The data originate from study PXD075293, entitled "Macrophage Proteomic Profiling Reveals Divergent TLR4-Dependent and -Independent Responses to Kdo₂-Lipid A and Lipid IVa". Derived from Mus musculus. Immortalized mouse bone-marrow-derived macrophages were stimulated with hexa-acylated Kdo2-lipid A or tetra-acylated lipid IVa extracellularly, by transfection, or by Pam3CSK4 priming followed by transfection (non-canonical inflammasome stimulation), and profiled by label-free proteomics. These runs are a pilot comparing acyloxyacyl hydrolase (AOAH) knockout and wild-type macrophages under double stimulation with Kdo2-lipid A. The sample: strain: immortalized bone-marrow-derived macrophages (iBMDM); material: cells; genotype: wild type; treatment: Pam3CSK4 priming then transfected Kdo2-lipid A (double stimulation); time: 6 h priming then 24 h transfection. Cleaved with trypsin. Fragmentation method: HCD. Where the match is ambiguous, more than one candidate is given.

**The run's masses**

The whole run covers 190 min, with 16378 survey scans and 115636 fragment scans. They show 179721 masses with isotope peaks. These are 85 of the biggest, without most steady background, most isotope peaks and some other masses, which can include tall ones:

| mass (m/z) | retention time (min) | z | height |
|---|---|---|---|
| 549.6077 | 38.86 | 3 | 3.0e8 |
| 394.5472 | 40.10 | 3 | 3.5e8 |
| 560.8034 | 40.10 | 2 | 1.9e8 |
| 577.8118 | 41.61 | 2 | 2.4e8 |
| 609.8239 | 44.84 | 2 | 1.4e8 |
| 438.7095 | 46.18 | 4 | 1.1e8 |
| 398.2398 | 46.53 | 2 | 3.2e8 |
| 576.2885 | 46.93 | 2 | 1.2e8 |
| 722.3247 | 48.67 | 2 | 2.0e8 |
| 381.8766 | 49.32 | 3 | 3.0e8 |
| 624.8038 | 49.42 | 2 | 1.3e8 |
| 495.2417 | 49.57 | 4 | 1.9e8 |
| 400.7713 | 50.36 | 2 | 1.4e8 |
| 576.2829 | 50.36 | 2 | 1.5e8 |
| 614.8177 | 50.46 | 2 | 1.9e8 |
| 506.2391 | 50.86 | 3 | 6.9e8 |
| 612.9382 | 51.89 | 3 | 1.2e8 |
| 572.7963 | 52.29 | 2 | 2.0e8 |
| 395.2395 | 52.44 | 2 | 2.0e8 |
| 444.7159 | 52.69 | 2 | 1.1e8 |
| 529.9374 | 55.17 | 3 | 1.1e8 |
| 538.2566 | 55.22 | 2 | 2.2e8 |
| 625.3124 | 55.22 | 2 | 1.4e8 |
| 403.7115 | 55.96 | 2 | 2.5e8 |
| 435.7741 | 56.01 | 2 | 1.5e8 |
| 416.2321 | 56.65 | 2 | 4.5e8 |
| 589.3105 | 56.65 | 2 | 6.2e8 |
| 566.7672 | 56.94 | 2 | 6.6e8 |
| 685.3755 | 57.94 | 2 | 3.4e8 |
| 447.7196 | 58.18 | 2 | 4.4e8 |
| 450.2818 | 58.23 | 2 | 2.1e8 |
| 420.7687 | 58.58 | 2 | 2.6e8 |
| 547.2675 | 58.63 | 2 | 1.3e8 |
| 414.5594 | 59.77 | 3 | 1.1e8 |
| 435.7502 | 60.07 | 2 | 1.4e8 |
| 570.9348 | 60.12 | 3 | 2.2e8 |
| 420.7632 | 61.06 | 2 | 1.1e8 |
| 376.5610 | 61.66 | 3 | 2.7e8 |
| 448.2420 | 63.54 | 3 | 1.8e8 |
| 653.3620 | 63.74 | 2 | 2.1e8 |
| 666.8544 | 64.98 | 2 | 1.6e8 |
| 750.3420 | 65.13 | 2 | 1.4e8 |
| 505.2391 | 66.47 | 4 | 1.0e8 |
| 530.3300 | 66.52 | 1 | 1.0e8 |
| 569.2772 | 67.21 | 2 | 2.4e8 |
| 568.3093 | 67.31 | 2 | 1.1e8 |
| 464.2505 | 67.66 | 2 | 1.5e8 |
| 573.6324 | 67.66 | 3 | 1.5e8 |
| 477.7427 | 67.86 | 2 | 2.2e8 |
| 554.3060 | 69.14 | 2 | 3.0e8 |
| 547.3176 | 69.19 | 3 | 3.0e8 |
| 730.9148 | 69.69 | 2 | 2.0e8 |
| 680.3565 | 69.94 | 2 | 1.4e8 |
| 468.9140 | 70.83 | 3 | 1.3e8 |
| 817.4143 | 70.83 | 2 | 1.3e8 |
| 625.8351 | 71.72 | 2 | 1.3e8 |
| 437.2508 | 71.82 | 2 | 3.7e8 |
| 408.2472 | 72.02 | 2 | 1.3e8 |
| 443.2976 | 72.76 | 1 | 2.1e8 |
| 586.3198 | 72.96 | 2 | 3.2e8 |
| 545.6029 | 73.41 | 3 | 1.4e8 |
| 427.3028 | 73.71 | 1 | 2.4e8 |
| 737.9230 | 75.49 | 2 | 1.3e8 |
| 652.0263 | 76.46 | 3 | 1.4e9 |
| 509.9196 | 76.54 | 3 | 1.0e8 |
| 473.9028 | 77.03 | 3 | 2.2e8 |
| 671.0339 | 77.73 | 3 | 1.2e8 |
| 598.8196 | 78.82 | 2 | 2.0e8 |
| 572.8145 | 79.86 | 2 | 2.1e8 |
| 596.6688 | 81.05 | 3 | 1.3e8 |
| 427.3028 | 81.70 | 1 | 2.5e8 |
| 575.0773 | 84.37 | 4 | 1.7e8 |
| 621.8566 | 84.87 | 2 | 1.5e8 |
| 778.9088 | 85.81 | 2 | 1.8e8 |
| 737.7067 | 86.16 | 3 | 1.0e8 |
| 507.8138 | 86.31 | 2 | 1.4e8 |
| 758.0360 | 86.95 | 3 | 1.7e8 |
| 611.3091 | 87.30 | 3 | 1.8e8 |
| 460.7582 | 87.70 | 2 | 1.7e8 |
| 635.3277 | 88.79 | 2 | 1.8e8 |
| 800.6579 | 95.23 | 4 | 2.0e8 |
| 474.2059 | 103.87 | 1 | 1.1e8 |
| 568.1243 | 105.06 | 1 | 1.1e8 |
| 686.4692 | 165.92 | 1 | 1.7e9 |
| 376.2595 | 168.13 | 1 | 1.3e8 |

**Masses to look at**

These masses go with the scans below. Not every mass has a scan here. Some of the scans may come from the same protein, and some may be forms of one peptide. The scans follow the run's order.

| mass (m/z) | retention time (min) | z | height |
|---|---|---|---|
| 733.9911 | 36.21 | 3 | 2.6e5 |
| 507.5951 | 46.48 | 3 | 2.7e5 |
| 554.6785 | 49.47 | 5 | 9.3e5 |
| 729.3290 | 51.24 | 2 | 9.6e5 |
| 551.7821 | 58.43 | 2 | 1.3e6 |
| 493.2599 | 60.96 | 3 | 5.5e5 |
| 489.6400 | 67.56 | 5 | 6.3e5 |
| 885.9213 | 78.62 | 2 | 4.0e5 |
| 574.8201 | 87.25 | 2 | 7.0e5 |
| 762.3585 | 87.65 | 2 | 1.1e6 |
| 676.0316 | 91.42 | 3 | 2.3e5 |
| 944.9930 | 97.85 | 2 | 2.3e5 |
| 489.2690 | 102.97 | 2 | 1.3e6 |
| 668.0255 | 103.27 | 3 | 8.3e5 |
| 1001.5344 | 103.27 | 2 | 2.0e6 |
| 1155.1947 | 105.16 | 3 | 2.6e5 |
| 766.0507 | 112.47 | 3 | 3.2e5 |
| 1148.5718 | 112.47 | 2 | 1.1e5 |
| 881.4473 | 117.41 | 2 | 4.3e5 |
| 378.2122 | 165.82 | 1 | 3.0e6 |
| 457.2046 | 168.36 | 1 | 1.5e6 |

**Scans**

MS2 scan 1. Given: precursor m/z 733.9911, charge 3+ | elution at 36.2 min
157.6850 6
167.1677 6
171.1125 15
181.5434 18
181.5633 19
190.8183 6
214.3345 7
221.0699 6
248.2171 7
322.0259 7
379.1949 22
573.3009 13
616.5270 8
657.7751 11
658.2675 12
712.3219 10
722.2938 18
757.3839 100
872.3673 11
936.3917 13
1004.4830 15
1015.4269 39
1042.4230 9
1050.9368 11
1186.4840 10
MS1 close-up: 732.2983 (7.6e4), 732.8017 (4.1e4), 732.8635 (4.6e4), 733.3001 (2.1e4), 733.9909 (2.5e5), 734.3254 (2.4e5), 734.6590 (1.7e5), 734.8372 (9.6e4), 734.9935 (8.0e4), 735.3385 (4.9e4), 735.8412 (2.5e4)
Candidate peptides:
1. VASAESC[+57.0215]HSEQQEPSPTAER 0.90
Peaks accounted for: 573.30: y5+ | 757.38: y7+ | 379.19: y7++ | 936.39: y16++ | 1015.43: y18++ | 1050.94: y19++ | 171.11: b2+ | 1186.48: b11+ | 657.78: b12++ | 722.29: b13++ | 1042.42: y19-NH3++

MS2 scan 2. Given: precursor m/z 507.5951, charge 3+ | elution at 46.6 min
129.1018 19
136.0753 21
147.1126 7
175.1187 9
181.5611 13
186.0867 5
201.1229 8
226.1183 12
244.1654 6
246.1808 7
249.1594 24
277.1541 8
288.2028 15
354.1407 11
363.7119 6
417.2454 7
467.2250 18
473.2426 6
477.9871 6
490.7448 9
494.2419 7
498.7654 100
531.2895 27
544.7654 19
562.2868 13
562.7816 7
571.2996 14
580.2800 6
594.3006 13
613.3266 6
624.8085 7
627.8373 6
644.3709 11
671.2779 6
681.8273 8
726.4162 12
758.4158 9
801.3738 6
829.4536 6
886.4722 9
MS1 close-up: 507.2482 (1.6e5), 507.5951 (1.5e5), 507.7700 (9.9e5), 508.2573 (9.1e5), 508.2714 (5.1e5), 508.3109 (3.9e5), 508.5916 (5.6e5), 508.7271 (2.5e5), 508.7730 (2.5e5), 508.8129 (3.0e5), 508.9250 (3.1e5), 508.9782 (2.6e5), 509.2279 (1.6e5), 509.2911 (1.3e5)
Candidate peptides:
1. KD[+57.0215]AQILYNAGENK 0.20
2. K[+57.0215]DAQILYNAGENK 0.10
The doubt is over which residue is modified.
Peaks accounted for (first sequence): 147.11: y1+ | 613.33: b5+ | 726.42: b6+ | 363.71: b6++ | 129.10: y1-H2O+ | 136.08: immonium Y

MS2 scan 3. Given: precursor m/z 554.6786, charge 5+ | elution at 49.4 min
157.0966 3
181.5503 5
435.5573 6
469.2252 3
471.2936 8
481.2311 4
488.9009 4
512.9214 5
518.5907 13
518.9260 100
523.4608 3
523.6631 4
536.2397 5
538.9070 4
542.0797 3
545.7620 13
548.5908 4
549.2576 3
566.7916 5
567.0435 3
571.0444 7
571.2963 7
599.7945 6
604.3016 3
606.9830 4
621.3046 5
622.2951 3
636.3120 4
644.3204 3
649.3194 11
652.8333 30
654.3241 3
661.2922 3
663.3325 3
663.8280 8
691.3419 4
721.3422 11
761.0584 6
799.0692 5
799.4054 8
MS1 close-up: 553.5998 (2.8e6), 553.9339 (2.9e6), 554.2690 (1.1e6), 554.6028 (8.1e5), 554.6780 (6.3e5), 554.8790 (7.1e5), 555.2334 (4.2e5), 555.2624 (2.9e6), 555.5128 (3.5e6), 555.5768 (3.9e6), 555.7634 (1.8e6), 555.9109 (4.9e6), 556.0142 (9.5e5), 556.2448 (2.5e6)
Candidate peptides: unknown

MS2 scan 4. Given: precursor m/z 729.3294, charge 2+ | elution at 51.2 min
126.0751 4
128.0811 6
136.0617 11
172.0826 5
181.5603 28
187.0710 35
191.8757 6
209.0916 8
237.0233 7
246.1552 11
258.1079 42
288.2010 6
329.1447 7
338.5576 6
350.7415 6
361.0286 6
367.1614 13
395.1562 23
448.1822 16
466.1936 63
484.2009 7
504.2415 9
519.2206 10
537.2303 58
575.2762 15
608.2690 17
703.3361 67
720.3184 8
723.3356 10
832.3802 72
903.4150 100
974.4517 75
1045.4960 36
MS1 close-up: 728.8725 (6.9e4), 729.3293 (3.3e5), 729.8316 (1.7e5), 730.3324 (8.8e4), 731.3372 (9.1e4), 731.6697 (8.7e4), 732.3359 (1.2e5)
Candidate peptides:
1. EPGEAAAEGAAEEAR 0.99
Peaks accounted for: 246.16: y2+ | 504.24: y4+ | 575.28: y5+ | 703.34: y7+ | 832.38: y8+ | 903.42: y9+ | 974.45: y10+ | 1045.50: y11+ | 484.20: b5+ | 209.09: b2-H2O+ | 395.16: b4-H2O+ | 466.19: b5-H2O+ | 537.23: b6-H2O+ | 608.27: b7-H2O+ | 720.32: p-H2O++ | 187.07: GE internal | 258.11: GEA internal | 329.14: GEAA internal

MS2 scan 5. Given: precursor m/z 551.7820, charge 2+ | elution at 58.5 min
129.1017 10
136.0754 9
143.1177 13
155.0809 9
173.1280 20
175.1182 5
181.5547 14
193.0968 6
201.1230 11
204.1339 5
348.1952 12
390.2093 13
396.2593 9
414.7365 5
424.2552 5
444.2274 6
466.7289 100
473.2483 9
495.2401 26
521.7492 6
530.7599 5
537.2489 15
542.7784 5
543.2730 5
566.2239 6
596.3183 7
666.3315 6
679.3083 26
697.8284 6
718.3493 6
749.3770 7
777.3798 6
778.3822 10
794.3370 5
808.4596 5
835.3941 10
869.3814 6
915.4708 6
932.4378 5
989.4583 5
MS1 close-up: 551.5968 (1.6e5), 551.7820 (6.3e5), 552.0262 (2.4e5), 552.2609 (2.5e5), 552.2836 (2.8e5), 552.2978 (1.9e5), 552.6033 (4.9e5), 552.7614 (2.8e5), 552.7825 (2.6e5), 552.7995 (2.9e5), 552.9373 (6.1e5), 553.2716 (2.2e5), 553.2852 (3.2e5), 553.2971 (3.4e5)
Candidate peptides:
1. LGPGVSD[+57.0215]IC[+57.0215]K 0.50
2. LGPGVSDIC[+57.0215]K[+57.0215] 0.25
The doubt is over which residue is modified.
Peaks accounted for (first sequence): 679.31: y5+ | 778.38: y6+ | 835.39: y7+ | 932.44: y8+ | 466.73: y8++ | 989.46: y9+ | 495.24: y9++ | 424.26: b5+ | 129.10: y1-H2O+ | 143.12: a2+ | 396.26: a5+ | 542.78: p-H2O++ | 543.27: p-NH3++ | 155.08: GP internal

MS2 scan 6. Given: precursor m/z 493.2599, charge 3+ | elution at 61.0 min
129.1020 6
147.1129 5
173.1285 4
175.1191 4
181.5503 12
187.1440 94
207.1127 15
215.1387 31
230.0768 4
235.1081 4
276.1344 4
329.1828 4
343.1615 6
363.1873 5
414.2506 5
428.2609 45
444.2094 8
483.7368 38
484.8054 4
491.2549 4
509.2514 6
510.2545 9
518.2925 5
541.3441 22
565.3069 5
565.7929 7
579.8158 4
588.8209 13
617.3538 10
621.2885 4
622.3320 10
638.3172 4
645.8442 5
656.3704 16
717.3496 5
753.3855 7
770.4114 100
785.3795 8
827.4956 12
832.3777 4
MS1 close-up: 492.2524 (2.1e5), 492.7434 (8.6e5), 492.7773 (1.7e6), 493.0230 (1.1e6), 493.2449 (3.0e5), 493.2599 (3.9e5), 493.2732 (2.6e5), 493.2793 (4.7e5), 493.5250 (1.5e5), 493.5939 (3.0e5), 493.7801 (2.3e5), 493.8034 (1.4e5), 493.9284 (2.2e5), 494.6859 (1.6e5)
Candidate peptides:
1. SFLLK[+57.0215]DPETSQR 0.40
Peaks accounted for: 175.12: y1+ | 491.25: y4+ | 717.35: y6+ | 832.38: y7+ | 509.25: y8++ | 565.79: y9++ | 622.33: y10++ | 235.11: b2+ | 207.11: a2+

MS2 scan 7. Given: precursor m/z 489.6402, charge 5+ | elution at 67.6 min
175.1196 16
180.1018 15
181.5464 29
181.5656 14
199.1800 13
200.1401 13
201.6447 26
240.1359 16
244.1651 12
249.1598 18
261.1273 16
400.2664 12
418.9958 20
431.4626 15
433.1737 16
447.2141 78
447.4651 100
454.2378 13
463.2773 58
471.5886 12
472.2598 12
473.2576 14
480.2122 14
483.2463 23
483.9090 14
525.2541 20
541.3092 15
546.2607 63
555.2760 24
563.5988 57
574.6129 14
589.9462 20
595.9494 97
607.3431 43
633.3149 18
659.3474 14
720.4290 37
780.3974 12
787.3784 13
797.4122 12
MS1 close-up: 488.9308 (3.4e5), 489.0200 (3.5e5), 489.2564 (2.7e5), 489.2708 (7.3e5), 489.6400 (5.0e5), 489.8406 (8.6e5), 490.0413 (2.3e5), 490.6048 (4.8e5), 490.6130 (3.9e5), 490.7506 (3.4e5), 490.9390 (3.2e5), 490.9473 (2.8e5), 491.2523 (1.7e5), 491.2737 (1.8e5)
Candidate peptides:
1. IM[+15.9949]GLDLPDGGHLTHGYM[+15.9949]SDVKR 0.90
Peaks accounted for: 175.12: y1+ | 201.64: y3++ | 787.38: y14++ | 525.25: y14+++ | 563.60: y15+++ | 595.95: y16+++ | 261.13: b2+ | 546.26: b5+ | 659.35: b6+ | 433.17: M[+15.9949]GLD internal

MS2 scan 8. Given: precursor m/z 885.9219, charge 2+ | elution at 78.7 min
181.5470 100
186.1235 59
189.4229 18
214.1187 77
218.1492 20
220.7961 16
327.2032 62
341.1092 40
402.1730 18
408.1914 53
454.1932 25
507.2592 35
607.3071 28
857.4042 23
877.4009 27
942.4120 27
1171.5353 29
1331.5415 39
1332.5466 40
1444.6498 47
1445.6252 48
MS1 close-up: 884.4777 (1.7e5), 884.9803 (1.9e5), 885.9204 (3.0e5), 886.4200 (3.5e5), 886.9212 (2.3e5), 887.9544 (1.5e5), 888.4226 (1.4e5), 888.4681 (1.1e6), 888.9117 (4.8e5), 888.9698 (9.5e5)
Candidate peptides:
1. NVILC[+57.0215]QTC[+57.0215]QFVM[+15.9949]NK 0.99
Peaks accounted for: 408.19: y3+ | 507.26: y4+ | 942.41: y7+ | 1171.54: y9+ | 1331.54: y10+ | 1444.65: y11+ | 214.12: b2+ | 327.20: b3+ | 186.12: a2+ | 877.40: p-NH3++ | 1332.55: y10+ M+1

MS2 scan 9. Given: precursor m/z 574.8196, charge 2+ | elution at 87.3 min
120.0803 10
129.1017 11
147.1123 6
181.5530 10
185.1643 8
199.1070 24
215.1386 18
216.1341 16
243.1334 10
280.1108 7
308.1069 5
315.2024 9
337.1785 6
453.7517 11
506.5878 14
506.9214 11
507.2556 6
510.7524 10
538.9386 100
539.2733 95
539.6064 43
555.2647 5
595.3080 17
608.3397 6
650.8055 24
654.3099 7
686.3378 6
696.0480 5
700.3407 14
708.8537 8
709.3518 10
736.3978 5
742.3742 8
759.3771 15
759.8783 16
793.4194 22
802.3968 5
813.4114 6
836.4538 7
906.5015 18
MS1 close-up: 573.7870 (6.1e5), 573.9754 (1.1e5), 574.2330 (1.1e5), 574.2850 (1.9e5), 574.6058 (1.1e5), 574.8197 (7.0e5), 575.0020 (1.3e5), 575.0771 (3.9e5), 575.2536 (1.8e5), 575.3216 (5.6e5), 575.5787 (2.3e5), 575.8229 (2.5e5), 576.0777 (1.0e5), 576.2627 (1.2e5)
Candidate peptides:
1. EILGQNLFSK 0.99
Peaks accounted for: 147.11: y1+ | 608.34: y5+ | 736.40: y6+ | 793.42: y7+ | 906.50: y8+ | 453.75: y8++ | 243.13: b2+ | 129.10: y1-H2O+ | 216.13: y2-H2O+ | 215.14: a2+ | 120.08: immonium F

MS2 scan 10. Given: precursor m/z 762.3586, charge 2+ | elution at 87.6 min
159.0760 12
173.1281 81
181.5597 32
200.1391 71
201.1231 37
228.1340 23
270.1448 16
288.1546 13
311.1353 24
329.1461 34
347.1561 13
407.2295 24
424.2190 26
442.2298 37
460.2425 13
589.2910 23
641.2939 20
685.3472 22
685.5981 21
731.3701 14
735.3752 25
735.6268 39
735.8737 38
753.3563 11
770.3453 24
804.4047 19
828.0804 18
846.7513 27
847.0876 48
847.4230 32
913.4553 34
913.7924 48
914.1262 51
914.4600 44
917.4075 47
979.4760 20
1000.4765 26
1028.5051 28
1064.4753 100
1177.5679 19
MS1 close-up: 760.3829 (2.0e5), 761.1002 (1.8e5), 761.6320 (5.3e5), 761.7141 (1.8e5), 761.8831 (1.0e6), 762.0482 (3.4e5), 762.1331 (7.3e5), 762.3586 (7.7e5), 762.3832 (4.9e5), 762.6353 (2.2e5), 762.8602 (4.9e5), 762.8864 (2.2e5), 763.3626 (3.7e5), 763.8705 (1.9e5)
Candidate peptides:
1. SATSIFFESM[+15.9949]PYK 0.99
Peaks accounted for: 407.23: y3+ | 641.29: y5+ | 770.35: y6+ | 917.41: y7+ | 1064.48: y8+ | 1177.57: y9+ | 589.29: y9++ | 159.08: b2+ | 347.16: b4+ | 460.24: b5+ | 1000.48: y8-CH4SO+ | 329.15: b4-H2O+ | 442.23: b5-H2O+ | 753.36: p-H2O++

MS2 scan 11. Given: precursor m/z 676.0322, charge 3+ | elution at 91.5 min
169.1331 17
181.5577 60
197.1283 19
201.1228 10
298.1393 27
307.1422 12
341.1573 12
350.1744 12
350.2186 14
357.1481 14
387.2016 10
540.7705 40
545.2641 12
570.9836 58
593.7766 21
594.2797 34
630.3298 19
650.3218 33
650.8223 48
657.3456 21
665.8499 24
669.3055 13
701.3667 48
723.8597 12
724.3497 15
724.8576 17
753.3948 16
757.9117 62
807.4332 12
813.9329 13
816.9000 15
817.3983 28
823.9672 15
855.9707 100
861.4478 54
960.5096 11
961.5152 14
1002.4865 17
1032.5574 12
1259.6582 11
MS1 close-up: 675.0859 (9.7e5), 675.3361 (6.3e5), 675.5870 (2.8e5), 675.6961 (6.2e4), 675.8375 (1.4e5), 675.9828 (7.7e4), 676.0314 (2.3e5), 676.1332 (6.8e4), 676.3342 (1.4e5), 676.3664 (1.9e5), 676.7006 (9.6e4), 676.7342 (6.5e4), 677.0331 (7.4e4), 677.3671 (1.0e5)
Candidate peptides:
1. DSLPVIAAPSM[+15.9949]WTRPQIK 0.90
Peaks accounted for: 1259.66: y10+ | 630.33: y10++ | 665.85: y11++ | 701.37: y12++ | 757.91: y13++ | 807.43: y14++ | 855.97: y15++ | 570.98: y15+++ | 657.35: y11-NH3++ | 823.97: y15-CH4SO++ | 298.14: b3-H2O+

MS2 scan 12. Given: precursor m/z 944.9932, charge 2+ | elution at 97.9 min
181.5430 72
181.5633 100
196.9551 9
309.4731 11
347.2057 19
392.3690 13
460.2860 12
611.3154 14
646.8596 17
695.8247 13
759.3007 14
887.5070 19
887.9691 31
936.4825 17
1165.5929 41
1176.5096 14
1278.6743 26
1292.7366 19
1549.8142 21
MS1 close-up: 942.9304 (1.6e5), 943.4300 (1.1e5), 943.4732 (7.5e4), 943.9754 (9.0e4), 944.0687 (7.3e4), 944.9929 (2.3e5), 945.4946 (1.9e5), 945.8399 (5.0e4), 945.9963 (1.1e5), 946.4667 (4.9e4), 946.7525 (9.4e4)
Candidate peptides:
1. NPQTGLIDYDQLALTAR 0.90
Peaks accounted for: 347.21: y3+ | 460.29: y4+ | 887.51: y8+ | 1165.59: y10+ | 1278.67: y11+ | 1549.81: y14+ | 887.97: y16++ | 611.32: b6+ | 936.48: p-NH3++

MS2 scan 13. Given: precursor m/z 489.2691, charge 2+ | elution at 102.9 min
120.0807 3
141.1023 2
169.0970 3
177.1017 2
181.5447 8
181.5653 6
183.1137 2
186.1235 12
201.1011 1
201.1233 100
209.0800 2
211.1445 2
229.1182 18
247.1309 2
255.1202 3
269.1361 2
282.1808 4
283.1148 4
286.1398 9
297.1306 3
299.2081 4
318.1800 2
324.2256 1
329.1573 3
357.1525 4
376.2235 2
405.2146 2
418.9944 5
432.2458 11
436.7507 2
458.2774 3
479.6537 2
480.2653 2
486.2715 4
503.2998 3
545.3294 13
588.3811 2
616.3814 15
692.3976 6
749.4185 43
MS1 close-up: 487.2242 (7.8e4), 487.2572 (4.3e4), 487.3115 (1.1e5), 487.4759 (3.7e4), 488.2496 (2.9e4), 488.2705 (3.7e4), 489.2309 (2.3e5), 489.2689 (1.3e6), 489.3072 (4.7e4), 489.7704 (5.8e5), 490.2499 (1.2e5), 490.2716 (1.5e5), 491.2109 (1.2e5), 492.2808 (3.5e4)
Candidate peptides:
1. DIGFIK[+57.0215]LD 0.70
Peaks accounted for: 247.13: y2+ | 432.25: y3+ | 545.33: y4+ | 692.40: y5+ | 749.42: y6+ | 229.12: b2+ | 286.14: b3+ | 201.12: a2+ | 480.27: p-H2O++ | 299.21: IK[+57.0215] internal | 318.18: IGF internal | 503.30: GFIK[+57.0215] internal | 120.08: immonium F

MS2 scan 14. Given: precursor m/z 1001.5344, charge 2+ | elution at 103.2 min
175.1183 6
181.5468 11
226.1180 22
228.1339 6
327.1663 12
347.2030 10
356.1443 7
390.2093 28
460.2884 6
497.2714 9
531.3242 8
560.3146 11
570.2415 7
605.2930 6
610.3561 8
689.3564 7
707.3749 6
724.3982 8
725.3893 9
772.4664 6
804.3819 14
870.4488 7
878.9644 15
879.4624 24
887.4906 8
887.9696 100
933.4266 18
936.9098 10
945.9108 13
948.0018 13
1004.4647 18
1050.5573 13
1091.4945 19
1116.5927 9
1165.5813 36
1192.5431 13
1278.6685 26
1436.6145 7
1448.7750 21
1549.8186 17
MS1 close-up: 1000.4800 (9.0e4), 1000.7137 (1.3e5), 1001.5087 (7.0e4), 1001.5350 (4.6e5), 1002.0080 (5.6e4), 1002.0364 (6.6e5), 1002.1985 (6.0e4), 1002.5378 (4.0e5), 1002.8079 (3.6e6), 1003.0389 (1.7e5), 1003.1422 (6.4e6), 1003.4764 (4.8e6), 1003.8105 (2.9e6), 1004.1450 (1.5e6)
Relative to scan 12, this peptide measures about 113.08 Da heavier. Recurring here: scan 12's y3+, y4+, y8+, y10+, y11+, y14+ and y16++. Shifted by that mass: that scan's b6+ to 724.40 (b7+ here).
Candidate peptides:
1. LNPQTGLIDYDQLALTAR 0.99
Peaks accounted for: 175.12: y1+ | 347.20: y3+ | 460.29: y4+ | 531.32: y5+ | 772.47: y7+ | 887.49: y8+ | 1050.56: y9+ | 1165.58: y10+ | 1278.67: y11+ | 1448.78: y13+ | 1549.82: y14+ | 887.97: y16++ | 228.13: b2+ | 724.40: b7+ | 878.96: y16-H2O++ | 879.46: y16-NH3++ | 707.37: b7-NH3+ | 226.12: PQ internal | 327.17: PQT internal | 497.27: PQTGL internal | 610.36: PQTGLI internal

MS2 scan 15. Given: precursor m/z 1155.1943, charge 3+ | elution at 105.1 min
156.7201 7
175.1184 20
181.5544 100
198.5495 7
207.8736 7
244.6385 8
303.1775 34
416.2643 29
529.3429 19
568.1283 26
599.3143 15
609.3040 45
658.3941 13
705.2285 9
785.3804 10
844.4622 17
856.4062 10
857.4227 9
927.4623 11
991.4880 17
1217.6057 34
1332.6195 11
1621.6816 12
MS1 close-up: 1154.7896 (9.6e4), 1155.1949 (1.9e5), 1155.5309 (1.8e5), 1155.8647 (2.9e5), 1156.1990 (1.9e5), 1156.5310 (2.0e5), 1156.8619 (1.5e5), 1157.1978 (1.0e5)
Candidate peptides:
1. VAQTQAGEAAGGWTGQESLSDSDPEM[+15.9949]WELLQR 0.90
Peaks accounted for: 175.12: y1+ | 303.18: y2+ | 416.26: y3+ | 529.34: y4+ | 658.39: y5+ | 844.46: y6+ | 991.49: y7+ | 1217.61: y9+ | 609.30: y9++ | 1332.62: y10+ | 599.31: b6+ | 785.38: b8+ | 856.41: b9+ | 927.46: b10+

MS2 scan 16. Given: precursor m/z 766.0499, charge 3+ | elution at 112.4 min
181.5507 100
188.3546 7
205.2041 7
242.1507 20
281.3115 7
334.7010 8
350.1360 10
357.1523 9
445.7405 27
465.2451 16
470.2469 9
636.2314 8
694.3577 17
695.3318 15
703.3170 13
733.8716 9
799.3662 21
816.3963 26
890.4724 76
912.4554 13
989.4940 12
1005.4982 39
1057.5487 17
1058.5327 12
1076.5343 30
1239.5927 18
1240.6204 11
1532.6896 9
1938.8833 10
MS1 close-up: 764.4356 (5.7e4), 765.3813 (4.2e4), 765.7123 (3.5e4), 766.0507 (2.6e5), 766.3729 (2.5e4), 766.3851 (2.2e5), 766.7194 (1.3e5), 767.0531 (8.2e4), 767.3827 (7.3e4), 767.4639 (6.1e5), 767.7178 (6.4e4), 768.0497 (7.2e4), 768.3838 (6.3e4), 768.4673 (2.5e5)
Candidate peptides:
1. NNQFQALLQYADPVNAQYAK 0.90
Peaks accounted for: 694.36: y6+ | 890.47: y8+ | 445.74: y8++ | 1005.50: y9+ | 1076.53: y10+ | 1239.59: y11+ | 357.15: b3+ | 703.32: b6+ | 816.40: b7+ | 1057.55: b9+ | 1058.53: y10-H2O+ | 799.37: b7-NH3+ | 912.46: b8-NH3+ | 242.15: LQ internal | 350.14: YAD internal

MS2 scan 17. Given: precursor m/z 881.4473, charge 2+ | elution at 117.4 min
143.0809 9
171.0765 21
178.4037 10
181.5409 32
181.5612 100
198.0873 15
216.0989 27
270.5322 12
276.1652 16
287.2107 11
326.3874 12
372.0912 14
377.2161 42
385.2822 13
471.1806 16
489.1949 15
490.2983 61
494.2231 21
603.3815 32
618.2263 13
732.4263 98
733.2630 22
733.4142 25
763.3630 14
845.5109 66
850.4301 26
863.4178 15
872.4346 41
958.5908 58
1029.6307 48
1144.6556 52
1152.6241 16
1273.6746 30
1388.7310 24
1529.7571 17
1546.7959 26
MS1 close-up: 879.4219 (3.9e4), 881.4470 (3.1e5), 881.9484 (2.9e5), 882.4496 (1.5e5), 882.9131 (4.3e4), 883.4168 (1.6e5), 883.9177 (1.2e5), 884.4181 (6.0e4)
Candidate peptides:
1. [+57.0215]-GTGTDEDALIEILTTR 0.70
Peaks accounted for: 276.17: y2+ | 377.22: y3+ | 490.30: y4+ | 603.38: y5+ | 732.43: y6+ | 845.51: y7+ | 958.59: y8+ | 1029.63: y9+ | 1144.66: y10+ | 1388.73: y12+ | 1546.80: y14+ | 216.10: b2+ | 489.19: b5+ | 733.26: b7+ | 1529.76: y14-NH3+ | 198.09: b2-H2O+ | 471.18: b5-H2O+ | 872.43: p-H2O++

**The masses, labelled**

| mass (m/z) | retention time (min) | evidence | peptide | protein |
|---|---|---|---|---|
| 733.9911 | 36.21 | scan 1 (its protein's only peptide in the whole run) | VASAESC[+57.0215]HSEQQEPSPTAER | Aagab (rests on one peptide) |
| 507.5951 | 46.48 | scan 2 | KD[+57.0215]AQILYNAGENK (only a guess) | Anxa3, if the peptide is right |
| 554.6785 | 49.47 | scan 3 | not assigned | - |
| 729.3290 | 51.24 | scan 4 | EPGEAAAEGAAEEAR | Acbd3 |
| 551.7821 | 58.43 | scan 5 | LGPGVSD[+57.0215]IC[+57.0215]K (only a guess) | Psap, if the peptide is right |
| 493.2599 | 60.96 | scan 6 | SFLLK[+57.0215]DPETSQR (only a guess) | Shmt2, if the peptide is right |
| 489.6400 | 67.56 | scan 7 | IM[+15.9949]GLDLPDGGHLTHGYM[+15.9949]SDVKR | Shmt2 |
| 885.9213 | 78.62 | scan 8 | NVILC[+57.0215]QTC[+57.0215]QFVM[+15.9949]NK | Psap |
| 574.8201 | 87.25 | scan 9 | EILGQNLFSK | Htatip2 |
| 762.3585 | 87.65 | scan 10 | SATSIFFESM[+15.9949]PYK | Shmt2 (or a close relative) |
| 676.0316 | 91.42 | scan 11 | DSLPVIAAPSM[+15.9949]WTRPQIK | Acbd3 |
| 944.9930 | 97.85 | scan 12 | NPQTGLIDYDQLALTAR | Shmt2 |
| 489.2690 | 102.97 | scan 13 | DIGFIK[+57.0215]LD (uncertain) | Rps29, if the peptide is right |
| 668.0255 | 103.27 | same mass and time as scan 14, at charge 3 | LNPQTGLIDYDQLALTAR | Shmt2 |
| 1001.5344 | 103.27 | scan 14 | LNPQTGLIDYDQLALTAR | Shmt2 |
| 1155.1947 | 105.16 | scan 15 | VAQTQAGEAAGGWTGQESLSDSDPEM[+15.9949]WELLQR | Shmt2 |
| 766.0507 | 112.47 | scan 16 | NNQFQALLQYADPVNAQYAK | Ptbp3 |
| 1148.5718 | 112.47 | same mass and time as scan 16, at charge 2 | NNQFQALLQYADPVNAQYAK | Ptbp3 |
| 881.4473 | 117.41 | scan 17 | [+57.0215]-GTGTDEDALIEILTTR (uncertain) | Anxa3, if the peptide is right |
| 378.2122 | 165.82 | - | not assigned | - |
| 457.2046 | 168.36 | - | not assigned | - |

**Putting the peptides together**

- Scans 4 and 11: 2 peptides of Golgi resident protein GCP60 (Acbd3, Q8BMP6). These scans cover residues 56-70 and 361-378 of its 525 residues.
- Scans 7, 10, 12, 14 and 15: 5 peptides of Serine hydroxymethyltransferase, mitochondrial (Shmt2, Q9CZN7). These scans cover residues 31-62, 161-182 and 184-214 of its 504 residues. 1 of the peptides could also come from a close relative. Scan 6 may belong here too.